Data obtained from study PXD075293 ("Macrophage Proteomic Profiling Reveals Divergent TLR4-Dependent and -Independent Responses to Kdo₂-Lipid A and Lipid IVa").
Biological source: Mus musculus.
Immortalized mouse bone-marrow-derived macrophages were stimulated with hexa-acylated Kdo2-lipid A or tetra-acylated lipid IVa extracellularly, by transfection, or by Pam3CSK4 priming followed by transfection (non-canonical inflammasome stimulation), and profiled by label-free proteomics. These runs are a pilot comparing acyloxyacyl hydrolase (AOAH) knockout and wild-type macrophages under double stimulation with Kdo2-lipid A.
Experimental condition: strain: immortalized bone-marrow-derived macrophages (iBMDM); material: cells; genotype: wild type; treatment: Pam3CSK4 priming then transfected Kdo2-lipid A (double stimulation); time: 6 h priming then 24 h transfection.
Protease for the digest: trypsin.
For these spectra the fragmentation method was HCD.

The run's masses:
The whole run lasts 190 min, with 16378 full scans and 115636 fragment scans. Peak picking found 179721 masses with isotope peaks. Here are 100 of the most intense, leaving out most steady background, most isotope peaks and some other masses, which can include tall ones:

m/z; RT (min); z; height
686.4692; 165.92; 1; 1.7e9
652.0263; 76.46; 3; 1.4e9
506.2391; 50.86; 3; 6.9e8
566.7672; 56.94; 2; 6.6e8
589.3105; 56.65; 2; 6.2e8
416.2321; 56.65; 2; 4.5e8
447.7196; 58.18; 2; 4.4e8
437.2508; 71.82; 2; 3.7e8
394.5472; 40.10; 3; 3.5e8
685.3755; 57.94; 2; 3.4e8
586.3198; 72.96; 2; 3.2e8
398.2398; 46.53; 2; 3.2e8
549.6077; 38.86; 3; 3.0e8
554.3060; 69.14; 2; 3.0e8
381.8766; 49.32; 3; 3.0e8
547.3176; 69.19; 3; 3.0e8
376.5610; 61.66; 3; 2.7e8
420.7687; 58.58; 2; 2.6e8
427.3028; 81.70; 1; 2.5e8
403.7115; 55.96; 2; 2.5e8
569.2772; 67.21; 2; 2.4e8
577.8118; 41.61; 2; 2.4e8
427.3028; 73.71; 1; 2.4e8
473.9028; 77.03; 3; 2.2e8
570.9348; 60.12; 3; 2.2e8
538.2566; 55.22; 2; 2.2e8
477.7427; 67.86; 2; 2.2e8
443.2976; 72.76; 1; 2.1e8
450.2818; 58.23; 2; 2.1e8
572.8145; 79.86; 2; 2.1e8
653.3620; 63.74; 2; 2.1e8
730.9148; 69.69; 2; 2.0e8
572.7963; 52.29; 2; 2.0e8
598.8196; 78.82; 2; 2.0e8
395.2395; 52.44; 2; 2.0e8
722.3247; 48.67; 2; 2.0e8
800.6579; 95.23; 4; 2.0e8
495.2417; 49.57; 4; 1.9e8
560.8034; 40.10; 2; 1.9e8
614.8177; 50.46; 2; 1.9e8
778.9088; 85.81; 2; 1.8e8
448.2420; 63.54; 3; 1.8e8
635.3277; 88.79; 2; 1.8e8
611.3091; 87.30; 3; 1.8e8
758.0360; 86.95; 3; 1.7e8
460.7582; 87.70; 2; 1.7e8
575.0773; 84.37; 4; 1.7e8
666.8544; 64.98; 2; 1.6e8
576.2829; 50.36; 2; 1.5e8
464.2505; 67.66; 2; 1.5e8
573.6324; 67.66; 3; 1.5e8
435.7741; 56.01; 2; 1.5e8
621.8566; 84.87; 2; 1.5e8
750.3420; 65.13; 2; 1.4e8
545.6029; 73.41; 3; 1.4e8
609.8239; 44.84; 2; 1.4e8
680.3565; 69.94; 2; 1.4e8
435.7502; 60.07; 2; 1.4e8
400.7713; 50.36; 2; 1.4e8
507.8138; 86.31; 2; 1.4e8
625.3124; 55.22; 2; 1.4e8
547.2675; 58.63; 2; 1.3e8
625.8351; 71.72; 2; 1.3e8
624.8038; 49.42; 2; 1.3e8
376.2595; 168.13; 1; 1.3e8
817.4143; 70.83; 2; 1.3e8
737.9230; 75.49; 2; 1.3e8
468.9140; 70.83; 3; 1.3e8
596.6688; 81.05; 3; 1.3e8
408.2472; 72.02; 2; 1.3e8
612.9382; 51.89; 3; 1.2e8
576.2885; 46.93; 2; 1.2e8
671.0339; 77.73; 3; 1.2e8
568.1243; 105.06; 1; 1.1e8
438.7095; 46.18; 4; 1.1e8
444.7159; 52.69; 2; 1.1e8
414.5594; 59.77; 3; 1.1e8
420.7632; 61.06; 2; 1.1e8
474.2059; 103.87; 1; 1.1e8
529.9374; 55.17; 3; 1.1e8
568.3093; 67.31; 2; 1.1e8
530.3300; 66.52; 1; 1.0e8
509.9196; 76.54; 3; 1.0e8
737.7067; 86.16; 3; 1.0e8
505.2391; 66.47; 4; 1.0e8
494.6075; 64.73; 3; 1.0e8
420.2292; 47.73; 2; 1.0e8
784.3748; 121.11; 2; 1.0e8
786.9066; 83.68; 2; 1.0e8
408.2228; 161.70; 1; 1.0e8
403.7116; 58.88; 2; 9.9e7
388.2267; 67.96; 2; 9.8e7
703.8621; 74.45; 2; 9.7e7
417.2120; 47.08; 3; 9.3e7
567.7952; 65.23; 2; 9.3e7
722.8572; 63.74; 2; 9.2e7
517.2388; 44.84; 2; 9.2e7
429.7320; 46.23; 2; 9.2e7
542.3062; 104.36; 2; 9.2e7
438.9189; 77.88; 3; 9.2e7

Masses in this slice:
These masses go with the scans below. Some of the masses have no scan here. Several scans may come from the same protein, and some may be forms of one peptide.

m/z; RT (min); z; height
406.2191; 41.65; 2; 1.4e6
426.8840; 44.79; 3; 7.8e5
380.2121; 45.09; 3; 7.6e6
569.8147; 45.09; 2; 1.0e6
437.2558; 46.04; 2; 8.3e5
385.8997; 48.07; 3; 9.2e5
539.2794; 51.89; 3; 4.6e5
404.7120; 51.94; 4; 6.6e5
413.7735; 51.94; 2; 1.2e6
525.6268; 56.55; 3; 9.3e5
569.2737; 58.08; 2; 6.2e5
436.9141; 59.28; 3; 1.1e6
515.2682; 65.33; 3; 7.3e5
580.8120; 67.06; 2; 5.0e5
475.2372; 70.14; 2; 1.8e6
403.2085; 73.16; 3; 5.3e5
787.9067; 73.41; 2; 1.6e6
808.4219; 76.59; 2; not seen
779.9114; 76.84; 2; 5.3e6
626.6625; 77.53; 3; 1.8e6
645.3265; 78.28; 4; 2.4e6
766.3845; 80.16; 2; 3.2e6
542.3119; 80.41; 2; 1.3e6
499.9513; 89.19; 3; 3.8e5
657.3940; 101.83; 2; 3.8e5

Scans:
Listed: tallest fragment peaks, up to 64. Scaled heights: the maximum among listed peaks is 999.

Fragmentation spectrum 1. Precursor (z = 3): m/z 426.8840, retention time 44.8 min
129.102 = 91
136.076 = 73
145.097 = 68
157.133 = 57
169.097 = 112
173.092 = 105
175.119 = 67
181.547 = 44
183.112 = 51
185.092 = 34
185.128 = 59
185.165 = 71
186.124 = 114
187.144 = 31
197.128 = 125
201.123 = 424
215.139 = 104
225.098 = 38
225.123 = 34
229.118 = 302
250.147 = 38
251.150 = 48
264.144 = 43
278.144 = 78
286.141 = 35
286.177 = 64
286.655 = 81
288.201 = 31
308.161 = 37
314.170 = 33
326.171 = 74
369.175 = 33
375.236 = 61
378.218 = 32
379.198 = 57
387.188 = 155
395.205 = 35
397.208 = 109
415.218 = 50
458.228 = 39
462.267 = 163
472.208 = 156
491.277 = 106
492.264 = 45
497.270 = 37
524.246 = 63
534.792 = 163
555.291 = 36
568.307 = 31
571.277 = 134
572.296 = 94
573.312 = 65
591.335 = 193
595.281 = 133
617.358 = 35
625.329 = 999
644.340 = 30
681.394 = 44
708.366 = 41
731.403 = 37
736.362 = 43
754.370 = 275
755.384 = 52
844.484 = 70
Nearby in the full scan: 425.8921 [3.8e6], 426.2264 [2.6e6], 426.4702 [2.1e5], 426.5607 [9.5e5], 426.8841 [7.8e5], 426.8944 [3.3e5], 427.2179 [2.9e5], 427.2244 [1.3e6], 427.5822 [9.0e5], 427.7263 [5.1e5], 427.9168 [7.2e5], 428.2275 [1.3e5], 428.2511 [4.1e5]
Assigned peaks:
- 175.119: y1
- 472.208: y3
- 571.277: y4
- 286.141: y4^2
- 492.264: y8^2
- 395.205: b4
- 524.246: b5
- 595.281: b6
- 708.366: b7
Likeliest peptide: HASVEALVC[+57.0215]HR - fairly confident
Protein: Sorting nexin-2 (Snx2, Q9CWK8)

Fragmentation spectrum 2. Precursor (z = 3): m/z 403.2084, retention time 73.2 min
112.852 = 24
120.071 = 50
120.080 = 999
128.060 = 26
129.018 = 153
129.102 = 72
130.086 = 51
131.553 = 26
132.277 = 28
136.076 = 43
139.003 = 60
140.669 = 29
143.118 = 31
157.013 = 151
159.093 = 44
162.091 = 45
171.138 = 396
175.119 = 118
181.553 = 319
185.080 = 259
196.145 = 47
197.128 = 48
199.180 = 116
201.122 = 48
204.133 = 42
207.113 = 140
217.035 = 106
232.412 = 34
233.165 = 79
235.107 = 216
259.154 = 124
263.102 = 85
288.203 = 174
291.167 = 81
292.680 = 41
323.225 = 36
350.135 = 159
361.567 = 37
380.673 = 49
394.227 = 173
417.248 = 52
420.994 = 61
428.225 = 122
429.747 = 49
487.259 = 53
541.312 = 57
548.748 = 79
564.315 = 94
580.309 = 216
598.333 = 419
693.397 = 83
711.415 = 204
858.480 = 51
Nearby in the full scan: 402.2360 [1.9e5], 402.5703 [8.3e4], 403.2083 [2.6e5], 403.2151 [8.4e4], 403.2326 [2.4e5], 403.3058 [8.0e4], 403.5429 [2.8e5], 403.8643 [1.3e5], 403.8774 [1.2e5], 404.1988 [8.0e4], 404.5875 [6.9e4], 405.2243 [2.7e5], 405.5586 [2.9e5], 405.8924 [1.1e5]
Assigned peaks: none
Likeliest peptide: no confident match

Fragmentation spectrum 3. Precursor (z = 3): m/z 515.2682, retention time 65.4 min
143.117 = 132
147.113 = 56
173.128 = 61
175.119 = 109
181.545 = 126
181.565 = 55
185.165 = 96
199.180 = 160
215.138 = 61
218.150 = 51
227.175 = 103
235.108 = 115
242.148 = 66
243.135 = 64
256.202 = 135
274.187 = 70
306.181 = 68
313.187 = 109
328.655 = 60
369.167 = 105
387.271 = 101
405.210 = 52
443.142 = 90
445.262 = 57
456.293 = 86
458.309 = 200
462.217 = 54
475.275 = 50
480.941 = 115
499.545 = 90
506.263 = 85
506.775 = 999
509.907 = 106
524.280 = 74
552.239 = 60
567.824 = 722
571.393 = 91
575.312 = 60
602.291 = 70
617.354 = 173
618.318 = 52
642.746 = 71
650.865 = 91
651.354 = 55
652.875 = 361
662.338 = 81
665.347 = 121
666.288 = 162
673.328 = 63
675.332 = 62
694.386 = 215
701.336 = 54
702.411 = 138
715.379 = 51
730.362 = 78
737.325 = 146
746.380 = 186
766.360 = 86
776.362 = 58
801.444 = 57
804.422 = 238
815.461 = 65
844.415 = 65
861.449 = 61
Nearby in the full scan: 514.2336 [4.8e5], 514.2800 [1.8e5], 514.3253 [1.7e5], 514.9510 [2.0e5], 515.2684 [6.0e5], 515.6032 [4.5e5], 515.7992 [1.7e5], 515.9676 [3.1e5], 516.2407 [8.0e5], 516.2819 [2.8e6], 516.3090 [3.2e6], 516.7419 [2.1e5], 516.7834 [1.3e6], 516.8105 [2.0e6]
Assigned peaks:
- 175.119: y1
- 405.210: y3
- 552.239: y4
- 666.288: y5
- 737.325: y6
- 369.167: y6^2
- 524.280: b5
- 694.386: b7
- 602.291: y5-CH4SO
- 673.328: y6-CH4SO
Likeliest peptide: AHTTLLGLANM[+15.9949]ETR - fairly confident
Protein: Nuclear pore complex protein Nup133 (Nup133, Q8R0G9)
Probable second peptide in the scan: QSDELALVR (2+, m/z 515.78): y2 274.187, y3 387.271, y4 458.309, y5 571.393, y7 815.461

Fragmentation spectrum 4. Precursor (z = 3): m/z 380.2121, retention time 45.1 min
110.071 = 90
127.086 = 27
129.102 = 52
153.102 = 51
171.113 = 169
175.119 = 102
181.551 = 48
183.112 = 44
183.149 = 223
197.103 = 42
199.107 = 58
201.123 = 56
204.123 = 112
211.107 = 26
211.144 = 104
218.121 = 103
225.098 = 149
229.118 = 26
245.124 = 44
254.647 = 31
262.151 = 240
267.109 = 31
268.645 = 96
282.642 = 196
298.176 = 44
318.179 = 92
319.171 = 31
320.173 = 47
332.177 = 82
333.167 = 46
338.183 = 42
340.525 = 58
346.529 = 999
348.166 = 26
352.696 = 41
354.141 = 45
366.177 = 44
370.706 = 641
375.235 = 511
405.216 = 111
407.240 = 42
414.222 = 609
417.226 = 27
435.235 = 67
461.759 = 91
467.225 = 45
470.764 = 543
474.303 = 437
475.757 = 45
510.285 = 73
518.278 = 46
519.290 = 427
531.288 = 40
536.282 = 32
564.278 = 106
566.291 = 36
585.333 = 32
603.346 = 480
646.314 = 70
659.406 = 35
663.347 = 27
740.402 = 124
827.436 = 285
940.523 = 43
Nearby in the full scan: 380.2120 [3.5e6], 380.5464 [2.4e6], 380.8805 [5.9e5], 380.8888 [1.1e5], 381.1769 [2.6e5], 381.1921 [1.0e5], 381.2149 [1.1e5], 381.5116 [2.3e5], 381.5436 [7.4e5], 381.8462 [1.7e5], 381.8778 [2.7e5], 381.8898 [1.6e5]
Assigned peaks:
- 175.119: y1
- 262.151: y2
- 375.235: y3
- 474.303: y4
- 603.346: y5
- 740.402: y6
- 370.706: y6^2
- 827.436: y7
- 414.222: y7^2
- 940.523: y8
- 470.764: y8^2
- 519.290: y9^2
- 346.529: y9^3
- 199.107: b2
- 536.282: b5
- 268.645: b5^2
- 333.167: b6^2
- 245.124: y2-NH3
- 585.333: y5-H2O
- 405.216: y7-H2O^2
- 461.759: y8-H2O^2
- 510.285: y9-H2O^2
- 171.113: a2
- 183.112: int. LS-H2O
- 183.149: int. PL-CO
- 197.103: int. SH-CO
- 201.123: int. LS
- 211.107: int. EV-H2O
- 211.144: int. PL
- 225.098: int. SH
- 229.118: int. EV
- 267.109: int. HE
- 298.176: int. PLS
- 320.173: int. LSH-H2O
- 338.183: int. LSH
- 348.166: int. HEV-H2O
- 354.141: int. SHE
- 366.177: int. HEV
- 435.235: int. PLSH
- 467.225: int. LSHE
- 564.278: int. PLSHE
- 663.347: int. PLSHEV
- 110.071: imm H
Likeliest peptide: TPLSHEVISR - confident
Protein: Eukaryotic translation initiation factor 2 subunit 3, X-linked (Eif2s3x, Q9Z0N1)

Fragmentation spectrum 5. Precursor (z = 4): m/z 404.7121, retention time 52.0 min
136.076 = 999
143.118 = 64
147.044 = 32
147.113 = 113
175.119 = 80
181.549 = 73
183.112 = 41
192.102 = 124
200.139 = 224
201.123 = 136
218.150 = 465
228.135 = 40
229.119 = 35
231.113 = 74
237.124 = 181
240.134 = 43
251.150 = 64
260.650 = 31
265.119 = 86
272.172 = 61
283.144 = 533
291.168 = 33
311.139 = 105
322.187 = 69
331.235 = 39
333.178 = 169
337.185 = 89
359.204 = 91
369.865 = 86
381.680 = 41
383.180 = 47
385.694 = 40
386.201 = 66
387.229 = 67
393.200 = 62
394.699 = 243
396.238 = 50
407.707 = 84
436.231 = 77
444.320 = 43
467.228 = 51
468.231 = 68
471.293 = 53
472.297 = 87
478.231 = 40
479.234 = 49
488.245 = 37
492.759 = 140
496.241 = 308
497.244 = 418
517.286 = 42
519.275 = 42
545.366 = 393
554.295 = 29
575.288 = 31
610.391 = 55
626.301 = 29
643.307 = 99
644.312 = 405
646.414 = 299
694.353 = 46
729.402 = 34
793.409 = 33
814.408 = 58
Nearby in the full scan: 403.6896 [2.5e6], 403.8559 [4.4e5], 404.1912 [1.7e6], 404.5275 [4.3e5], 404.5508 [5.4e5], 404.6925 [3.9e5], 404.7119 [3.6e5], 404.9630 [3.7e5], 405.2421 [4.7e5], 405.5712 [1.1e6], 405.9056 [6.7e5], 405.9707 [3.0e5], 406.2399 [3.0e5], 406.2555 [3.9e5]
Assigned peaks:
- 175.119: y1
- 322.187: y2
- 436.231: y3
- 793.409: y6
- 251.150: b2
- 467.228: b4
- 517.286: b9^2
- 729.402: y6-CH4SO
Likeliest peptide: LHSEVEKPLM[+15.9949]NFR - fairly confident
Protein: Growth arrest-specific protein 7 (Gas7, Q60780)

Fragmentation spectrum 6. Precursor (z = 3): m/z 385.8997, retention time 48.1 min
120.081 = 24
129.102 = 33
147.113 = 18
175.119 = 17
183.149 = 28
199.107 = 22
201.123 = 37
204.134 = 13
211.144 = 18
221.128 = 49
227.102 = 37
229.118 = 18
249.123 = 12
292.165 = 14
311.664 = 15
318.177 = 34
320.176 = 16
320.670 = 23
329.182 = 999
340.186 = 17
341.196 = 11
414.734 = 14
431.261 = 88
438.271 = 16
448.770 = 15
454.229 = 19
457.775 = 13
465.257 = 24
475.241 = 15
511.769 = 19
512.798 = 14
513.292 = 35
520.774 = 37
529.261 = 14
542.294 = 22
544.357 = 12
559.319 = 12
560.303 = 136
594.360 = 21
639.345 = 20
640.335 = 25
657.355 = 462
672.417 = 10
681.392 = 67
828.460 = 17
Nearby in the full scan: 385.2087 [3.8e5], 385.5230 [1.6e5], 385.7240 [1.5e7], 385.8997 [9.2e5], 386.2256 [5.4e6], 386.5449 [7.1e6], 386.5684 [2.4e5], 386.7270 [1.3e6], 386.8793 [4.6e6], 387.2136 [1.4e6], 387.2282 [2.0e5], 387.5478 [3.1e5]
Assigned peaks:
- 175.119: y1
- 544.357: y4
- 672.417: y5
- 457.775: y7^2
- 448.770: y7-H2O^2
- 512.798: y8-H2O^2
- 513.292: y8-NH3^2
Likeliest peptide: LQELQQLKR - fairly confident
Protein: Interferon-induced 35 kDa protein homolog (Ifi35, Q9D8C4)
Probable second peptide in the scan: VETFSGVYKK (3+, m/z 386.54): y1 147.113, b2 229.118, y3 438.271, y5 594.360, y6 681.392, y7 828.460

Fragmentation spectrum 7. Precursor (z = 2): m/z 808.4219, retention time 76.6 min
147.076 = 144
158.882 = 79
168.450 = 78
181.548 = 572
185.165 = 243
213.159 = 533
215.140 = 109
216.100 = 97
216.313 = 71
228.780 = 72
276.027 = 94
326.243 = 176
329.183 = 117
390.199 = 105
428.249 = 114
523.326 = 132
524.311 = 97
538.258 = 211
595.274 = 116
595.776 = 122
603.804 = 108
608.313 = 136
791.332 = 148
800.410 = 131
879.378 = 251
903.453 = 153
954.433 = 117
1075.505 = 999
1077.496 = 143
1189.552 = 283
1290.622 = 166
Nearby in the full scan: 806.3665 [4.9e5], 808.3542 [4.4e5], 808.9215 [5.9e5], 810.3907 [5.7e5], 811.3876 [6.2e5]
Assigned peaks:
- 390.199: y3
- 879.378: y7
- 1075.505: y9
- 538.258: y9^2
- 1189.552: y10
- 595.274: y10^2
- 213.159: b2
- 326.243: b3
- 523.326: b5-H2O
- 524.311: b5-NH3
- 185.165: a2
- 215.140: int. LT
- 216.100: int. TN
- 329.183: int. LTN
- 428.249: int. VLTN
- 595.776: y10^2 iso1
Likeliest peptide: IVLTNPVC[+57.0215]TEVGE[+57.0215]K - doubtful
Protein: Eukaryotic translation initiation factor 2 subunit 3, X-linked (Eif2s3x, Q9Z0N1) (or a close relative), if the peptide is right

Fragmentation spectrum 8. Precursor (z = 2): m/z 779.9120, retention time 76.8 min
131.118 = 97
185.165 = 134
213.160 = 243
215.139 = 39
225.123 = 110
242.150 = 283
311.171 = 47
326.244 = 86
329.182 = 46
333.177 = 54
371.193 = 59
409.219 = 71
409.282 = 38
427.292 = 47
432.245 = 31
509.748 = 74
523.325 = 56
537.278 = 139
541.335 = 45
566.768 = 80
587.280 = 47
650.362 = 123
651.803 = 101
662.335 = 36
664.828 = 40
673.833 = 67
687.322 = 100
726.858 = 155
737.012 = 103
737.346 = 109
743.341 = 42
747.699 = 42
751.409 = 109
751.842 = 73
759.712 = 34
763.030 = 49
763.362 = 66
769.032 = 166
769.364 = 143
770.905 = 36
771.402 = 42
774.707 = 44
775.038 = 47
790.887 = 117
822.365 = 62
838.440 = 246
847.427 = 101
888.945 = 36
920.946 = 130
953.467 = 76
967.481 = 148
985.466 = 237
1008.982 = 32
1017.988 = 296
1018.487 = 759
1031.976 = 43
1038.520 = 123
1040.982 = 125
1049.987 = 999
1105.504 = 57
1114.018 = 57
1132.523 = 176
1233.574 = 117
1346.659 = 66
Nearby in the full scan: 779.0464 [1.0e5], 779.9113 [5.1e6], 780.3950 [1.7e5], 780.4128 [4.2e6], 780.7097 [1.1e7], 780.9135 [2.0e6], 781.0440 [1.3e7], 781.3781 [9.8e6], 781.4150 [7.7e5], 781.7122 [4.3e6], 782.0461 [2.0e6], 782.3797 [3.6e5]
Assigned peaks:
- 333.177: y3
- 432.245: y4
- 662.335: y6
- 822.365: y7
- 1018.487: y9
- 509.748: y9^2
- 1132.523: y10
- 566.768: y10^2
- 1233.574: y11
- 1346.659: y12
- 673.833: y12^2
- 213.160: b2
- 326.244: b3
- 427.292: b4
- 541.335: b5
- 664.828: y12-H2O^2
- 409.282: b4-H2O
- 523.325: b5-H2O
- 185.165: a2
- 770.905: parent-H2O^2
- 771.402: parent-NH3^2
- 311.171: int. NPV
- 329.182: int. LTN
Likeliest peptide: IVLTNPVC[+57.0215]TEVGEK - confident
Protein: Eukaryotic translation initiation factor 2 subunit 3, X-linked (Eif2s3x, Q9Z0N1) (or a close relative)
Probable second peptide in the scan: LQEEM[+15.9949]LQREEAESTLQSFR (3+, m/z 780.71): b2 242.150, b3 371.193, y3 409.219, y4 537.278, y5 650.362, y6 751.409, y7 838.440, y8 967.481, y9 1038.520

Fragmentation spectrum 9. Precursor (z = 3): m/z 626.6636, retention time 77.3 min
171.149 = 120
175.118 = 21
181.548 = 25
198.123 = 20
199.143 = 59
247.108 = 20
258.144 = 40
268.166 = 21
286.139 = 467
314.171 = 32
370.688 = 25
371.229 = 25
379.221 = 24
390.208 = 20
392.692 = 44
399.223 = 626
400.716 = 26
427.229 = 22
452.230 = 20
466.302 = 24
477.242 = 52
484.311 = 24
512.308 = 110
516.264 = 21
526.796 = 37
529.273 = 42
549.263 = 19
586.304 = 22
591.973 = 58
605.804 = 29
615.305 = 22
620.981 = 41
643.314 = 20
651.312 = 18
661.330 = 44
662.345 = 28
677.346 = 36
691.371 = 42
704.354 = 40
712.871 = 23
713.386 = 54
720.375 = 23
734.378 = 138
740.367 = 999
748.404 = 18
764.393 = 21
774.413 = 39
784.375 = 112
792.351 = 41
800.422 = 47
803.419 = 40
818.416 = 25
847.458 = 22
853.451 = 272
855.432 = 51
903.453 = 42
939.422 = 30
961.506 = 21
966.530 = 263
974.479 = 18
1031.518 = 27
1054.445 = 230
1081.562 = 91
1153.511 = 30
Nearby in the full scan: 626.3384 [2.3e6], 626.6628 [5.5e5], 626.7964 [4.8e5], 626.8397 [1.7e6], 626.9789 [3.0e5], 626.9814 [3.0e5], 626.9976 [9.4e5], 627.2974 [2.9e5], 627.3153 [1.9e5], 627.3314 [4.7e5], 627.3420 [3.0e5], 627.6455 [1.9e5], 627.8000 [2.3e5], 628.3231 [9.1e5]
Assigned peaks:
- 175.118: y1
- 390.208: y4
- 477.242: y5
- 734.378: y8
- 847.458: y9
- 961.506: y10
- 818.416: b7
- 1031.518: b9
- 516.264: b9^2
- 198.123: b2-H2O
- 620.981: parent-NH3^3
Likeliest peptide: SKNEVLM[+15.9949]VNIGSLSTGGR - fairly confident
Protein: Eukaryotic translation initiation factor 2 subunit 3, X-linked (Eif2s3x, Q9Z0N1) (or a close relative)

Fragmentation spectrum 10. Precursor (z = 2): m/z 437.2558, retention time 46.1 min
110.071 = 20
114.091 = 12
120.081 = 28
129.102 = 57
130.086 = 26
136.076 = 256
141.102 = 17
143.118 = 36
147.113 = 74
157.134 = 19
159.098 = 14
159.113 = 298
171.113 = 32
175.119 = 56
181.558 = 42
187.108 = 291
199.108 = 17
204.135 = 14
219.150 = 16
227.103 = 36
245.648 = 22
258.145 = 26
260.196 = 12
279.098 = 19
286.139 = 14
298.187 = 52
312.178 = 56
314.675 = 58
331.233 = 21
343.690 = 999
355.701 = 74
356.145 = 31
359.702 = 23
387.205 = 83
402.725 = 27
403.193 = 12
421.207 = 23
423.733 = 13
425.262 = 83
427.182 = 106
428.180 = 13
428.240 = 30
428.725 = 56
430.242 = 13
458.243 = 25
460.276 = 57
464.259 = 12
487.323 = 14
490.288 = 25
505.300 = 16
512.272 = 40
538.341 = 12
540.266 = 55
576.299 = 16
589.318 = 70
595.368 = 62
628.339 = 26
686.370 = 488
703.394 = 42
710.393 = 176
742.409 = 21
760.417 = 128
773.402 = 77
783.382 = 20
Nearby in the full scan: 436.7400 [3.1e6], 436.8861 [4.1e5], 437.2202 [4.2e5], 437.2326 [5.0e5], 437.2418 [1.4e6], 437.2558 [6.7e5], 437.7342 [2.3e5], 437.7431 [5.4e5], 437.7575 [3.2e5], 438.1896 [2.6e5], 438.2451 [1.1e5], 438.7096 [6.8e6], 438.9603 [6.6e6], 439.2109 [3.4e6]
Assigned peaks:
- 147.113: y1
- 487.323: y4
- 703.394: y6
- 760.417: y7
- 171.113: b2
- 258.145: b3
- 129.102: y1-H2O
- 130.086: y1-NH3
- 686.370: y6-NH3
- 343.690: y6-NH3^2
- 742.409: y7-H2O
- 143.118: a2
Likeliest peptide: IGSELVQK - fairly confident
Protein: 26S proteasome regulatory subunit 7 (Psmc2, P46471)

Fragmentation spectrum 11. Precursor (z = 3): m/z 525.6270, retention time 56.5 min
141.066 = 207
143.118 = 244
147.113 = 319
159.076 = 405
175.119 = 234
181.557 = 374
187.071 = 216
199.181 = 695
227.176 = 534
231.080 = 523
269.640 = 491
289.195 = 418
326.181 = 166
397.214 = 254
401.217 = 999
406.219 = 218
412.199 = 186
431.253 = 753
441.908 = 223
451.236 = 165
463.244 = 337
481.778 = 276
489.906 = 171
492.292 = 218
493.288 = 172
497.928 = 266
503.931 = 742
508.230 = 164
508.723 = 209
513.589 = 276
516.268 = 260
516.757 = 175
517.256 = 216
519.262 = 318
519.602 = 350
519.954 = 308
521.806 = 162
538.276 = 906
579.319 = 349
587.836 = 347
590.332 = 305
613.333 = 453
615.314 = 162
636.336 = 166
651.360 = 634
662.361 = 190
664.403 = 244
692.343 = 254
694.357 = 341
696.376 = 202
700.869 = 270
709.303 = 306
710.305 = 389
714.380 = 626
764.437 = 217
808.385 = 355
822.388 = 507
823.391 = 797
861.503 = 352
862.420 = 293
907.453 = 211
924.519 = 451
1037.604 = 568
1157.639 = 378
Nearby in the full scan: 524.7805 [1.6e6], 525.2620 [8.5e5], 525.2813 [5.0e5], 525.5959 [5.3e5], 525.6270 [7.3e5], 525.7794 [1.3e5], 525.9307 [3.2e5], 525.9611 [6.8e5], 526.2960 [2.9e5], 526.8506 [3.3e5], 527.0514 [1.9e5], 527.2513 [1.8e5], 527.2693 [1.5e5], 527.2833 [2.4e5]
Assigned peaks:
- 175.119: y1
- 401.217: y3
- 538.276: y4
- 269.640: y4^2
- 651.360: y5
- 326.181: y5^2
- 764.437: y6
- 861.503: y7
- 431.253: y7^2
- 481.778: y8^2
- 613.333: b5
- 714.380: b6
- 406.219: b7^2
- 924.519: b8
- 1037.604: b9
- 587.836: b10^2
- 696.376: b6-H2O
- 397.214: b7-H2O^2
- 1157.639: b10-NH3
- 579.319: b10-NH3^2
- 519.954: parent-NH3^3
- 199.181: int. LL-CO
- 227.176: int. LL
Likeliest peptide: REVVETPLLHPER - confident
Protein: 26S proteasome regulatory subunit 7 (Psmc2, P46471)

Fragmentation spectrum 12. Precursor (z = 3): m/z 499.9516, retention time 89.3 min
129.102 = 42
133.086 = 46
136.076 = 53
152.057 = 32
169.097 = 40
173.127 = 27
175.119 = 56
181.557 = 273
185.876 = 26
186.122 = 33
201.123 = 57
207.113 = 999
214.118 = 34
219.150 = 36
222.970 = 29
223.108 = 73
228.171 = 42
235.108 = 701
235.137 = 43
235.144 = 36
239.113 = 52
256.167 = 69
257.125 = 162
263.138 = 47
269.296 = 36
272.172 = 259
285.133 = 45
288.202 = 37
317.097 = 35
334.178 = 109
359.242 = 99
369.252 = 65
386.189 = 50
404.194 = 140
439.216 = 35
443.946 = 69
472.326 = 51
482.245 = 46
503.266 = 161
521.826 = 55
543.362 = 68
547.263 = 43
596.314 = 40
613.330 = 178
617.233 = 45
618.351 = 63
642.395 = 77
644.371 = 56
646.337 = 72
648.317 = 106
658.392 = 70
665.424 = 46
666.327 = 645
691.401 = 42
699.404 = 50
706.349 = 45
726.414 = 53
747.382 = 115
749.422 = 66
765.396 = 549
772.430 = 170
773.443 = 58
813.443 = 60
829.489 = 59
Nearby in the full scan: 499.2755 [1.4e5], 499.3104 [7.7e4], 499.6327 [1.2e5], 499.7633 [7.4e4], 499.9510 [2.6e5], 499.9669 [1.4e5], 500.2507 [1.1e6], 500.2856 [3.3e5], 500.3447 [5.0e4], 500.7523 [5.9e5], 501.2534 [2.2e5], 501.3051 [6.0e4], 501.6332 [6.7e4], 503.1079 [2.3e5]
Assigned peaks:
- 175.119: y1
- 288.202: y2
- 359.242: y3
- 472.326: y4
- 543.362: y5
- 658.392: y6
- 772.430: y7
- 613.330: b6
- 726.414: b7
- 749.422: parent^2
Likeliest peptide: KDAANLLNDALAIR - fairly confident
Protein: Kinesin light chain 1 (Klc1, O88447)

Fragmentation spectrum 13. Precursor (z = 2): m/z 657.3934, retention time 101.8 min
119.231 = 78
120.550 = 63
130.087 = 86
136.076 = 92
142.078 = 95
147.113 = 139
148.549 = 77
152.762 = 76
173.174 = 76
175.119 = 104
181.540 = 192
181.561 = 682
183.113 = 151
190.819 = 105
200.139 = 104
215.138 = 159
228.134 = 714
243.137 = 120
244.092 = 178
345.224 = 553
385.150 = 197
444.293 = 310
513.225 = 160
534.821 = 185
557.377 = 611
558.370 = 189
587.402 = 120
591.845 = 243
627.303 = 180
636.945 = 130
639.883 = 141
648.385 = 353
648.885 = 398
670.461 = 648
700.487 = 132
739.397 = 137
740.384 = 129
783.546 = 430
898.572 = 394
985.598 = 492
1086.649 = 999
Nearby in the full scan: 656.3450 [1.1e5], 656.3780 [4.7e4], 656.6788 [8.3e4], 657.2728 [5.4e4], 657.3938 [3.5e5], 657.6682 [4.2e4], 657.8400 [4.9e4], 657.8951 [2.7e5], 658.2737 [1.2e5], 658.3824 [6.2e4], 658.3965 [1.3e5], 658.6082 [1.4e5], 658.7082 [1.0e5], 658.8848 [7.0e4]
Assigned peaks:
- 175.119: y1
- 345.224: y3
- 444.293: y4
- 557.377: y5
- 670.461: y6
- 783.546: y7
- 898.572: y8
- 985.598: y9
- 1086.649: y10
- 228.134: b2
- 534.821: y10-H2O^2
- 591.845: y11-H2O^2
- 513.225: b5-H2O
- 627.303: b6-NH3
- 739.397: b7-H2O
- 740.384: b7-NH3
- 200.139: a2
- 648.385: parent-H2O^2
- 648.885: parent-NH3^2
Likeliest peptide: INTSDIILVGLR - confident
Protein: Eukaryotic translation initiation factor 1A, X-chromosomal (Eif1ax, Q8BMJ3)

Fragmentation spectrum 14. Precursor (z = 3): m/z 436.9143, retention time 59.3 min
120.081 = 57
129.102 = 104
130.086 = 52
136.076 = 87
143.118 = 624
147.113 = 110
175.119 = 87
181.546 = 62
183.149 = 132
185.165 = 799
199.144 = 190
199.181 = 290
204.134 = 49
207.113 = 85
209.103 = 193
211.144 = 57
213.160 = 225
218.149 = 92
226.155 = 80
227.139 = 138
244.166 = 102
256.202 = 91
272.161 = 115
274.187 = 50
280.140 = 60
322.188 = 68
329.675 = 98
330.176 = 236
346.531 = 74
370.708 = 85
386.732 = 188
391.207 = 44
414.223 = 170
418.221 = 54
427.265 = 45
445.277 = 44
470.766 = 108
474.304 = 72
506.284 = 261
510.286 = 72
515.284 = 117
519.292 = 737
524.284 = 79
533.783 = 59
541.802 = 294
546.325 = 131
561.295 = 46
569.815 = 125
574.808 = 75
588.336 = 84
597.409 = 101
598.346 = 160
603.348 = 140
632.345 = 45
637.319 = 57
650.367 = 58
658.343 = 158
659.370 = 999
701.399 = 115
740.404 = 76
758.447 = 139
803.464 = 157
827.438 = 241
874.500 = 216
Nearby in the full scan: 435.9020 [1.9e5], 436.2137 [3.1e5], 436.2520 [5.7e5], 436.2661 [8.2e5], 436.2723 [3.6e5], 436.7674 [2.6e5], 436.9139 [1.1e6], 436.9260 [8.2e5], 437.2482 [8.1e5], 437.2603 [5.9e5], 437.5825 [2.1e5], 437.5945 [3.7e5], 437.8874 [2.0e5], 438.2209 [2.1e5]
Compared with scan 4, the neutral mass is about 170.11 Da heavier. The peaks in common include that scan's y5, y6, y6^2, y7, y7^2, y8^2, y9^2 and y9^3. Shifted by that mass, divided by the ion's charge: that scan's b6^2 to 418.221 (b7^2 here).
Assigned peaks:
- 175.119: y1
- 474.304: y4
- 603.348: y5
- 740.404: y6
- 370.708: y6^2
- 827.438: y7
- 414.223: y7^2
- 470.766: y8^2
- 519.292: y9^2
- 346.531: y9^3
- 569.815: y10^2
- 272.161: b2
- 418.221: b7^2
- 510.286: y9-H2O^2
- 143.118: a1
- 244.166: a2
Likeliest peptide: [+57.0215]-LTPLSHEVISR - leaning
Protein: Eukaryotic translation initiation factor 2 subunit 3, X-linked (Eif2s3x, Q9Z0N1), if the peptide is right

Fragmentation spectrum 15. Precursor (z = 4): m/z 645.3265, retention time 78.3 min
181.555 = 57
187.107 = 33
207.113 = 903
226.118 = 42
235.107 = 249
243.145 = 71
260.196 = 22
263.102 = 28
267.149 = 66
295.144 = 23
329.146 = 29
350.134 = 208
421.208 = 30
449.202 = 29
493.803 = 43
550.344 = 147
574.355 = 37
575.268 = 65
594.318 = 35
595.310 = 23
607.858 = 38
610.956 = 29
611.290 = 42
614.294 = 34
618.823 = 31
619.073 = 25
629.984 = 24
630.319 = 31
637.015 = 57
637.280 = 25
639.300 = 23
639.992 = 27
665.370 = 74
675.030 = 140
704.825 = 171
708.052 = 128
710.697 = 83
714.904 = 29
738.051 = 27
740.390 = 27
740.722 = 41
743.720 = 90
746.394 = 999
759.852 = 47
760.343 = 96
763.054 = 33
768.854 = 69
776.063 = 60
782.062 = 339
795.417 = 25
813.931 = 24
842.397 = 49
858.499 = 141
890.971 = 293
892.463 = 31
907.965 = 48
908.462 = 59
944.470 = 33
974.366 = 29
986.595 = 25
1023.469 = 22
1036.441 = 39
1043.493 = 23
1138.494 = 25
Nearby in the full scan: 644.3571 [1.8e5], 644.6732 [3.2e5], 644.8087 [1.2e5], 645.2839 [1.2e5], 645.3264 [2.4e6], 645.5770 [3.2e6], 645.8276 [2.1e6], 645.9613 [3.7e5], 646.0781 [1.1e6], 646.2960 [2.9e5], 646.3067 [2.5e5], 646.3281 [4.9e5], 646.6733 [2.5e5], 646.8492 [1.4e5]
Assigned peaks:
- 260.196: y2
- 574.355: y6
- 858.499: y10
- 986.595: y11
- 493.803: y11^2
- 550.344: y12^2
- 607.858: y13^2
- 665.370: y14^2
- 714.904: y15^2
- 944.470: y19^2
- 629.984: y19^3
- 710.697: y21^3
- 743.720: y22^3
- 782.062: y23^3
- 235.107: b2
- 350.134: b3
- 449.202: b4
- 207.113: a2
- 421.208: a4
- 243.145: int. NK
- 263.102: int. FD
- 329.146: int. DVN
- 630.319: y19^3 iso1
Likeliest peptide: SFDVNKP[+15.9949]GC[+57.0215]EVDDLKGGVAGGSILK - leaning
Protein: Eukaryotic translation initiation factor 2 subunit 3, X-linked (Eif2s3x, Q9Z0N1) (or a close relative), if the peptide is right

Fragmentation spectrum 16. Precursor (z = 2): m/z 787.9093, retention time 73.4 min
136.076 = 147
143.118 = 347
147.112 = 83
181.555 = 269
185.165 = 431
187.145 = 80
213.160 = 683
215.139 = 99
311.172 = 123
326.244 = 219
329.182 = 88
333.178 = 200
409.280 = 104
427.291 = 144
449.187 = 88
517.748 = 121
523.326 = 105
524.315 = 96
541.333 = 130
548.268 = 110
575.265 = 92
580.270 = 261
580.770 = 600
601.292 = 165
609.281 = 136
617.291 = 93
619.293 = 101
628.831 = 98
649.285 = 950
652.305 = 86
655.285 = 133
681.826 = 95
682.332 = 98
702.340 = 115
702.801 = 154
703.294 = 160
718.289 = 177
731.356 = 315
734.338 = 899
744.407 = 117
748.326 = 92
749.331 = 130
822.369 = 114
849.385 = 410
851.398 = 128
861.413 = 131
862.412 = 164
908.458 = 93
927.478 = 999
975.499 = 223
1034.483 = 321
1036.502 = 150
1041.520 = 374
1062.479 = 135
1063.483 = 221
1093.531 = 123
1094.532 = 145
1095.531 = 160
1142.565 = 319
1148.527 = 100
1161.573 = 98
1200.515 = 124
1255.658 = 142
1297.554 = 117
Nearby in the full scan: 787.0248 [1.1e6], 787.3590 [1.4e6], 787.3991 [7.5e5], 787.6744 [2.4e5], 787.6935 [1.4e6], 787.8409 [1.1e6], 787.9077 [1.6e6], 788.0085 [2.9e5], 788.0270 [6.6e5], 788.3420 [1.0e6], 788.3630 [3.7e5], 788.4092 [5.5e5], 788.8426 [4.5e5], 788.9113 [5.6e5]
Relative to scan 8, this peptide measures about 15.99 Da heavier. The peaks in common include scan 8's b2, b3, b4, b5, y3 and y7. Shifted by that mass, divided by the ion's charge: scan 8's y9 to 1034.483, y9^2 to 517.748, y10 to 1148.527, y12^2 to 681.826.
Assigned peaks:
- 147.112: y1
- 333.178: y3
- 822.369: y7
- 1034.483: y9
- 517.748: y9^2
- 1148.527: y10
- 681.826: y12^2
- 731.356: y13^2
- 213.160: b2
- 326.244: b3
- 427.291: b4
- 541.333: b5
- 409.280: b4-H2O
- 523.326: b5-H2O
- 524.315: b5-NH3
- 185.165: a2
- 311.172: int. LTN-H2O
- 329.182: int. LTN
- 682.332: y12^2 iso1
Likeliest peptide: IVLTNP[+15.9949]VC[+57.0215]TEVGEK - leaning
Protein: Eukaryotic translation initiation factor 2 subunit 3, X-linked (Eif2s3x, Q9Z0N1) (or a close relative), if the peptide is right

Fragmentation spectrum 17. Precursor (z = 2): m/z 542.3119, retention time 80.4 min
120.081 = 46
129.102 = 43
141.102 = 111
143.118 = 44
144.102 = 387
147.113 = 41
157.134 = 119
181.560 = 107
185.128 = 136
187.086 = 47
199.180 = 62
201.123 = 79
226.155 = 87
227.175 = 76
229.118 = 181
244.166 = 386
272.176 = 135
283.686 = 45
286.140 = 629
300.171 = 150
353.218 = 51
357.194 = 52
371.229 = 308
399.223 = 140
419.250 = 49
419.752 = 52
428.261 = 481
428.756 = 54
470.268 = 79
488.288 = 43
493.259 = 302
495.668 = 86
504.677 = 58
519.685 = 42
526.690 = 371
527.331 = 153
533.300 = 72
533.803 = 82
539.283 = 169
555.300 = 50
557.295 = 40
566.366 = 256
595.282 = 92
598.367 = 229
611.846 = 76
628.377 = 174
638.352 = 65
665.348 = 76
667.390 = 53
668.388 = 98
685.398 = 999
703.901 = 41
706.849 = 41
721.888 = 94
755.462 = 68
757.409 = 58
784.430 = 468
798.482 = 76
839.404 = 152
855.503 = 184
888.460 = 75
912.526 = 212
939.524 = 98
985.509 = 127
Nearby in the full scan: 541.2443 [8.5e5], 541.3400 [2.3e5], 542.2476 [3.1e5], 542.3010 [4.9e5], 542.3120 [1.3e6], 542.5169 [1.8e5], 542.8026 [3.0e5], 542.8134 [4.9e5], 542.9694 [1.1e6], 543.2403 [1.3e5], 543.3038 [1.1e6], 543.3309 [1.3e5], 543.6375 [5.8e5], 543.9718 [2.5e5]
Assigned peaks:
- 147.113: y1
- 244.166: y2
- 628.377: y5
- 855.503: y7
- 229.118: b2
- 129.102: y1-H2O
- 226.155: y2-H2O
- 419.250: y7-H2O^2
- 201.123: a2
- 533.803: parent-NH3^2
- 419.752: y7-H2O^2 iso1
Likeliest peptide: IDNLLRDPK - confident
Protein: Rho-associated protein kinase 1 (Rock1, P70335)

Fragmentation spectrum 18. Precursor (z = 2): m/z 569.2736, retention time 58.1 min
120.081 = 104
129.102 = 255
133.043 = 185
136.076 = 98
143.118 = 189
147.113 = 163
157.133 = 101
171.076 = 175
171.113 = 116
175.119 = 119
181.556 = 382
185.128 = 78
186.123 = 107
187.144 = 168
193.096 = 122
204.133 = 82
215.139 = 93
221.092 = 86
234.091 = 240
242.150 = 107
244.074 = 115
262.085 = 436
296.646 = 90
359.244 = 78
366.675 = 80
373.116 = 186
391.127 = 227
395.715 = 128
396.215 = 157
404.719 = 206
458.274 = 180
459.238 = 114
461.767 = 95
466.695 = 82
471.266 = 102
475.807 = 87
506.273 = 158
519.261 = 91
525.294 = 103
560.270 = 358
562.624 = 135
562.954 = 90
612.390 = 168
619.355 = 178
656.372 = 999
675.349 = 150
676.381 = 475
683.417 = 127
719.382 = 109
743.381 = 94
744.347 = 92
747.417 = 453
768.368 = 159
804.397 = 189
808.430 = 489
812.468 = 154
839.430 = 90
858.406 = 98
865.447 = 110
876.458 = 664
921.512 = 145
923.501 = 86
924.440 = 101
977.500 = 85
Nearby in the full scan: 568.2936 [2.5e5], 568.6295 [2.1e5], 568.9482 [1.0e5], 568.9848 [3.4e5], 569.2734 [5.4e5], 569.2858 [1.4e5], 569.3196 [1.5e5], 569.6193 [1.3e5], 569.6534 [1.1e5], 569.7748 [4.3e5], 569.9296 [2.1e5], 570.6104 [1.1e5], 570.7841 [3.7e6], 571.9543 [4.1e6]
Assigned peaks:
- 175.119: y1
- 506.273: y4
- 619.355: y5
- 676.381: y6
- 747.417: y7
- 876.458: y8
- 977.500: y9
- 262.085: b2
- 391.127: b3
- 683.417: y7-CH4SO
- 244.074: b2-H2O
- 373.116: b3-H2O
- 133.043: a1
- 234.091: a2
- 560.270: parent-H2O^2
- 242.150: int. AGL
Likeliest peptide: C[+57.0215]TEAGLM[+15.9949]ALR - confident
Protein: 26S proteasome regulatory subunit 4 (Psmc1, P62192)

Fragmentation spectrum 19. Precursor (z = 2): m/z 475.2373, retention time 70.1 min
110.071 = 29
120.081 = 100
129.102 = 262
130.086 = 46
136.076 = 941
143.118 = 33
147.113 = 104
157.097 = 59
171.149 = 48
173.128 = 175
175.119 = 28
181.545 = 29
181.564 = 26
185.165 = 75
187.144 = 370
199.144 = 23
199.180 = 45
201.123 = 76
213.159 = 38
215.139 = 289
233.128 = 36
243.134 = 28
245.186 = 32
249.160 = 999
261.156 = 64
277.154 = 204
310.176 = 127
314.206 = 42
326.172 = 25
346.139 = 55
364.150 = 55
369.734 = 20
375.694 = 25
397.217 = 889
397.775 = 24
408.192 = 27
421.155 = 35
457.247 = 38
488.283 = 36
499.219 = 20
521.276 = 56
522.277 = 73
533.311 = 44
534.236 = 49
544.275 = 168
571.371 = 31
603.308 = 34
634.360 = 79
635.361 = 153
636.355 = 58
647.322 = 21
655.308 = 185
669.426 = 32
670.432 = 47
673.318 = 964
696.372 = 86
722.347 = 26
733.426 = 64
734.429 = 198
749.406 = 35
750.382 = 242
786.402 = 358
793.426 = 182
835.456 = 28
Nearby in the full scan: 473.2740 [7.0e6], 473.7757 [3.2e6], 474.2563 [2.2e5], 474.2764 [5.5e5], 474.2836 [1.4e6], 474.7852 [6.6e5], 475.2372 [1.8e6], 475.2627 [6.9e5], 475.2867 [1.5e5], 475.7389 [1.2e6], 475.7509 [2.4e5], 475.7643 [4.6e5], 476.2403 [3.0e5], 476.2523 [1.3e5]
Assigned peaks:
- 147.113: y1
- 310.176: y2
- 457.247: y3
- 544.275: y4
- 673.318: y5
- 786.402: y6
- 277.154: b2
- 129.102: y1-H2O
- 130.086: y1-NH3
- 655.308: y5-H2O
- 249.160: a2
- 215.139: int. LE-CO
- 243.134: int. LE
- 346.139: int. ESF-H2O
- 364.150: int. ESF
- 120.081: imm F
- 136.076: imm Y
Likeliest peptide: YLESFYK - confident
Protein: V-type proton ATPase subunit d 1 (Atp6v0d1, P51863)

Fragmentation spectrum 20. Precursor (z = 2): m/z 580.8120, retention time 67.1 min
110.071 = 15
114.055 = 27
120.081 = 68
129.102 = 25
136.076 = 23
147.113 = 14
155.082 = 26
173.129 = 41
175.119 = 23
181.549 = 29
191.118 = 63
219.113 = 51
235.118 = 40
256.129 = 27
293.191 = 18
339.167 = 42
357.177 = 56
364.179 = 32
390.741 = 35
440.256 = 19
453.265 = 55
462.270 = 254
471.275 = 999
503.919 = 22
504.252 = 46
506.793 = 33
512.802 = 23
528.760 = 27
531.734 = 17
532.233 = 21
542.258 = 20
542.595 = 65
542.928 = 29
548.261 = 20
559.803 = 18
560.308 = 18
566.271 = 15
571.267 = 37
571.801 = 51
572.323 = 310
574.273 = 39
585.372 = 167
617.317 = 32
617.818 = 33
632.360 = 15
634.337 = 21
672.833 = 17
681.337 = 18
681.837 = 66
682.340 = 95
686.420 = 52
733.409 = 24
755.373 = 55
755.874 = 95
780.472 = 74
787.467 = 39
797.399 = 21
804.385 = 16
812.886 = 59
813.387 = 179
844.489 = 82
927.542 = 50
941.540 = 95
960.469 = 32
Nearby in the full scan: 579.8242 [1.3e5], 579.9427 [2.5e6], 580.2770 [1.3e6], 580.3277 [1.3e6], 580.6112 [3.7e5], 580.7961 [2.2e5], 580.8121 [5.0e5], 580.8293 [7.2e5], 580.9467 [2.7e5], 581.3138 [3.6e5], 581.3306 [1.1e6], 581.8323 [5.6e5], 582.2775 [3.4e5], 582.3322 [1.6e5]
Assigned peaks:
- 147.113: y1
- 632.360: y5
- 733.409: y6
- 357.177: b3
- 129.102: y1-H2O
- 339.167: b3-H2O
- 571.801: parent-H2O^2
Likeliest peptide: QDLATLD[+57.0215]VTK - doubtful
Protein: Eukaryotic translation initiation factor 2 subunit 3, X-linked (Eif2s3x, Q9Z0N1) (or a close relative), if the peptide is right

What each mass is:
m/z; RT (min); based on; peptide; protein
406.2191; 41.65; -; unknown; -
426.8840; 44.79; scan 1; HASVEALVC[+57.0215]HR; Snx2
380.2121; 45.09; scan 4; TPLSHEVISR; Eif2s3x
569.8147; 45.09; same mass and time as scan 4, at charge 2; TPLSHEVISR; Eif2s3x
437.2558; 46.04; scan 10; IGSELVQK; Psmc2
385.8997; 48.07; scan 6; LQELQQLKR; Ifi35
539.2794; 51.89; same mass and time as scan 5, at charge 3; LHSEVEKPLM[+15.9949]NFR; Gas7
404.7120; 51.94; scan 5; LHSEVEKPLM[+15.9949]NFR; Gas7
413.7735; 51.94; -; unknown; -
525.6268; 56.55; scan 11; REVVETPLLHPER; Psmc2
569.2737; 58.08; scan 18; C[+57.0215]TEAGLM[+15.9949]ALR; Psmc1
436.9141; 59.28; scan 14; [+57.0215]-LTPLSHEVISR (uncertain); Eif2s3x, if the peptide is right
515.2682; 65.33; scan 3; AHTTLLGLANM[+15.9949]ETR; Nup133
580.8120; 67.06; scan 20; QDLATLD[+57.0215]VTK (only a guess); Eif2s3x (or a close relative), if the peptide is right
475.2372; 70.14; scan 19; YLESFYK; Atp6v0d1
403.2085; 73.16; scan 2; unknown; -
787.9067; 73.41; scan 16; IVLTNP[+15.9949]VC[+57.0215]TEVGEK (uncertain); Eif2s3x (or a close relative), if the peptide is right
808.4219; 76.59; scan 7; IVLTNPVC[+57.0215]TEVGE[+57.0215]K (only a guess); Eif2s3x (or a close relative), if the peptide is right
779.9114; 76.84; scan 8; IVLTNPVC[+57.0215]TEVGEK; Eif2s3x (or a close relative)
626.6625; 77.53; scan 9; SKNEVLM[+15.9949]VNIGSLSTGGR; Eif2s3x (or a close relative)
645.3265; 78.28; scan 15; SFDVNKP[+15.9949]GC[+57.0215]EVDDLKGGVAGGSILK (uncertain); Eif2s3x (or a close relative), if the peptide is right
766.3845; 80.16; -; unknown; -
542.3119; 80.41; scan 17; IDNLLRDPK; Rock1
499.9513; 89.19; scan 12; KDAANLLNDALAIR; Klc1
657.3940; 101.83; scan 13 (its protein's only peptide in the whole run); INTSDIILVGLR; Eif1ax (rests on one peptide)

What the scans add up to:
- Scans 4, 8 and 9: 3 peptides of Eukaryotic translation initiation factor 2 subunit 3, X-linked (Eif2s3x, Q9Z0N1). These scans cover residues 29-38, 399-416 and 427-440 of its 472 residues. 2 of the peptides could also come from a close relative. Scans 7, 14, 15, 16 and 20 may belong here too.
- Scans 10 and 11: 2 peptides of 26S proteasome regulatory subunit 7 (Psmc2, P46471). These scans cover residues 188-200 and 241-248 of its 433 residues.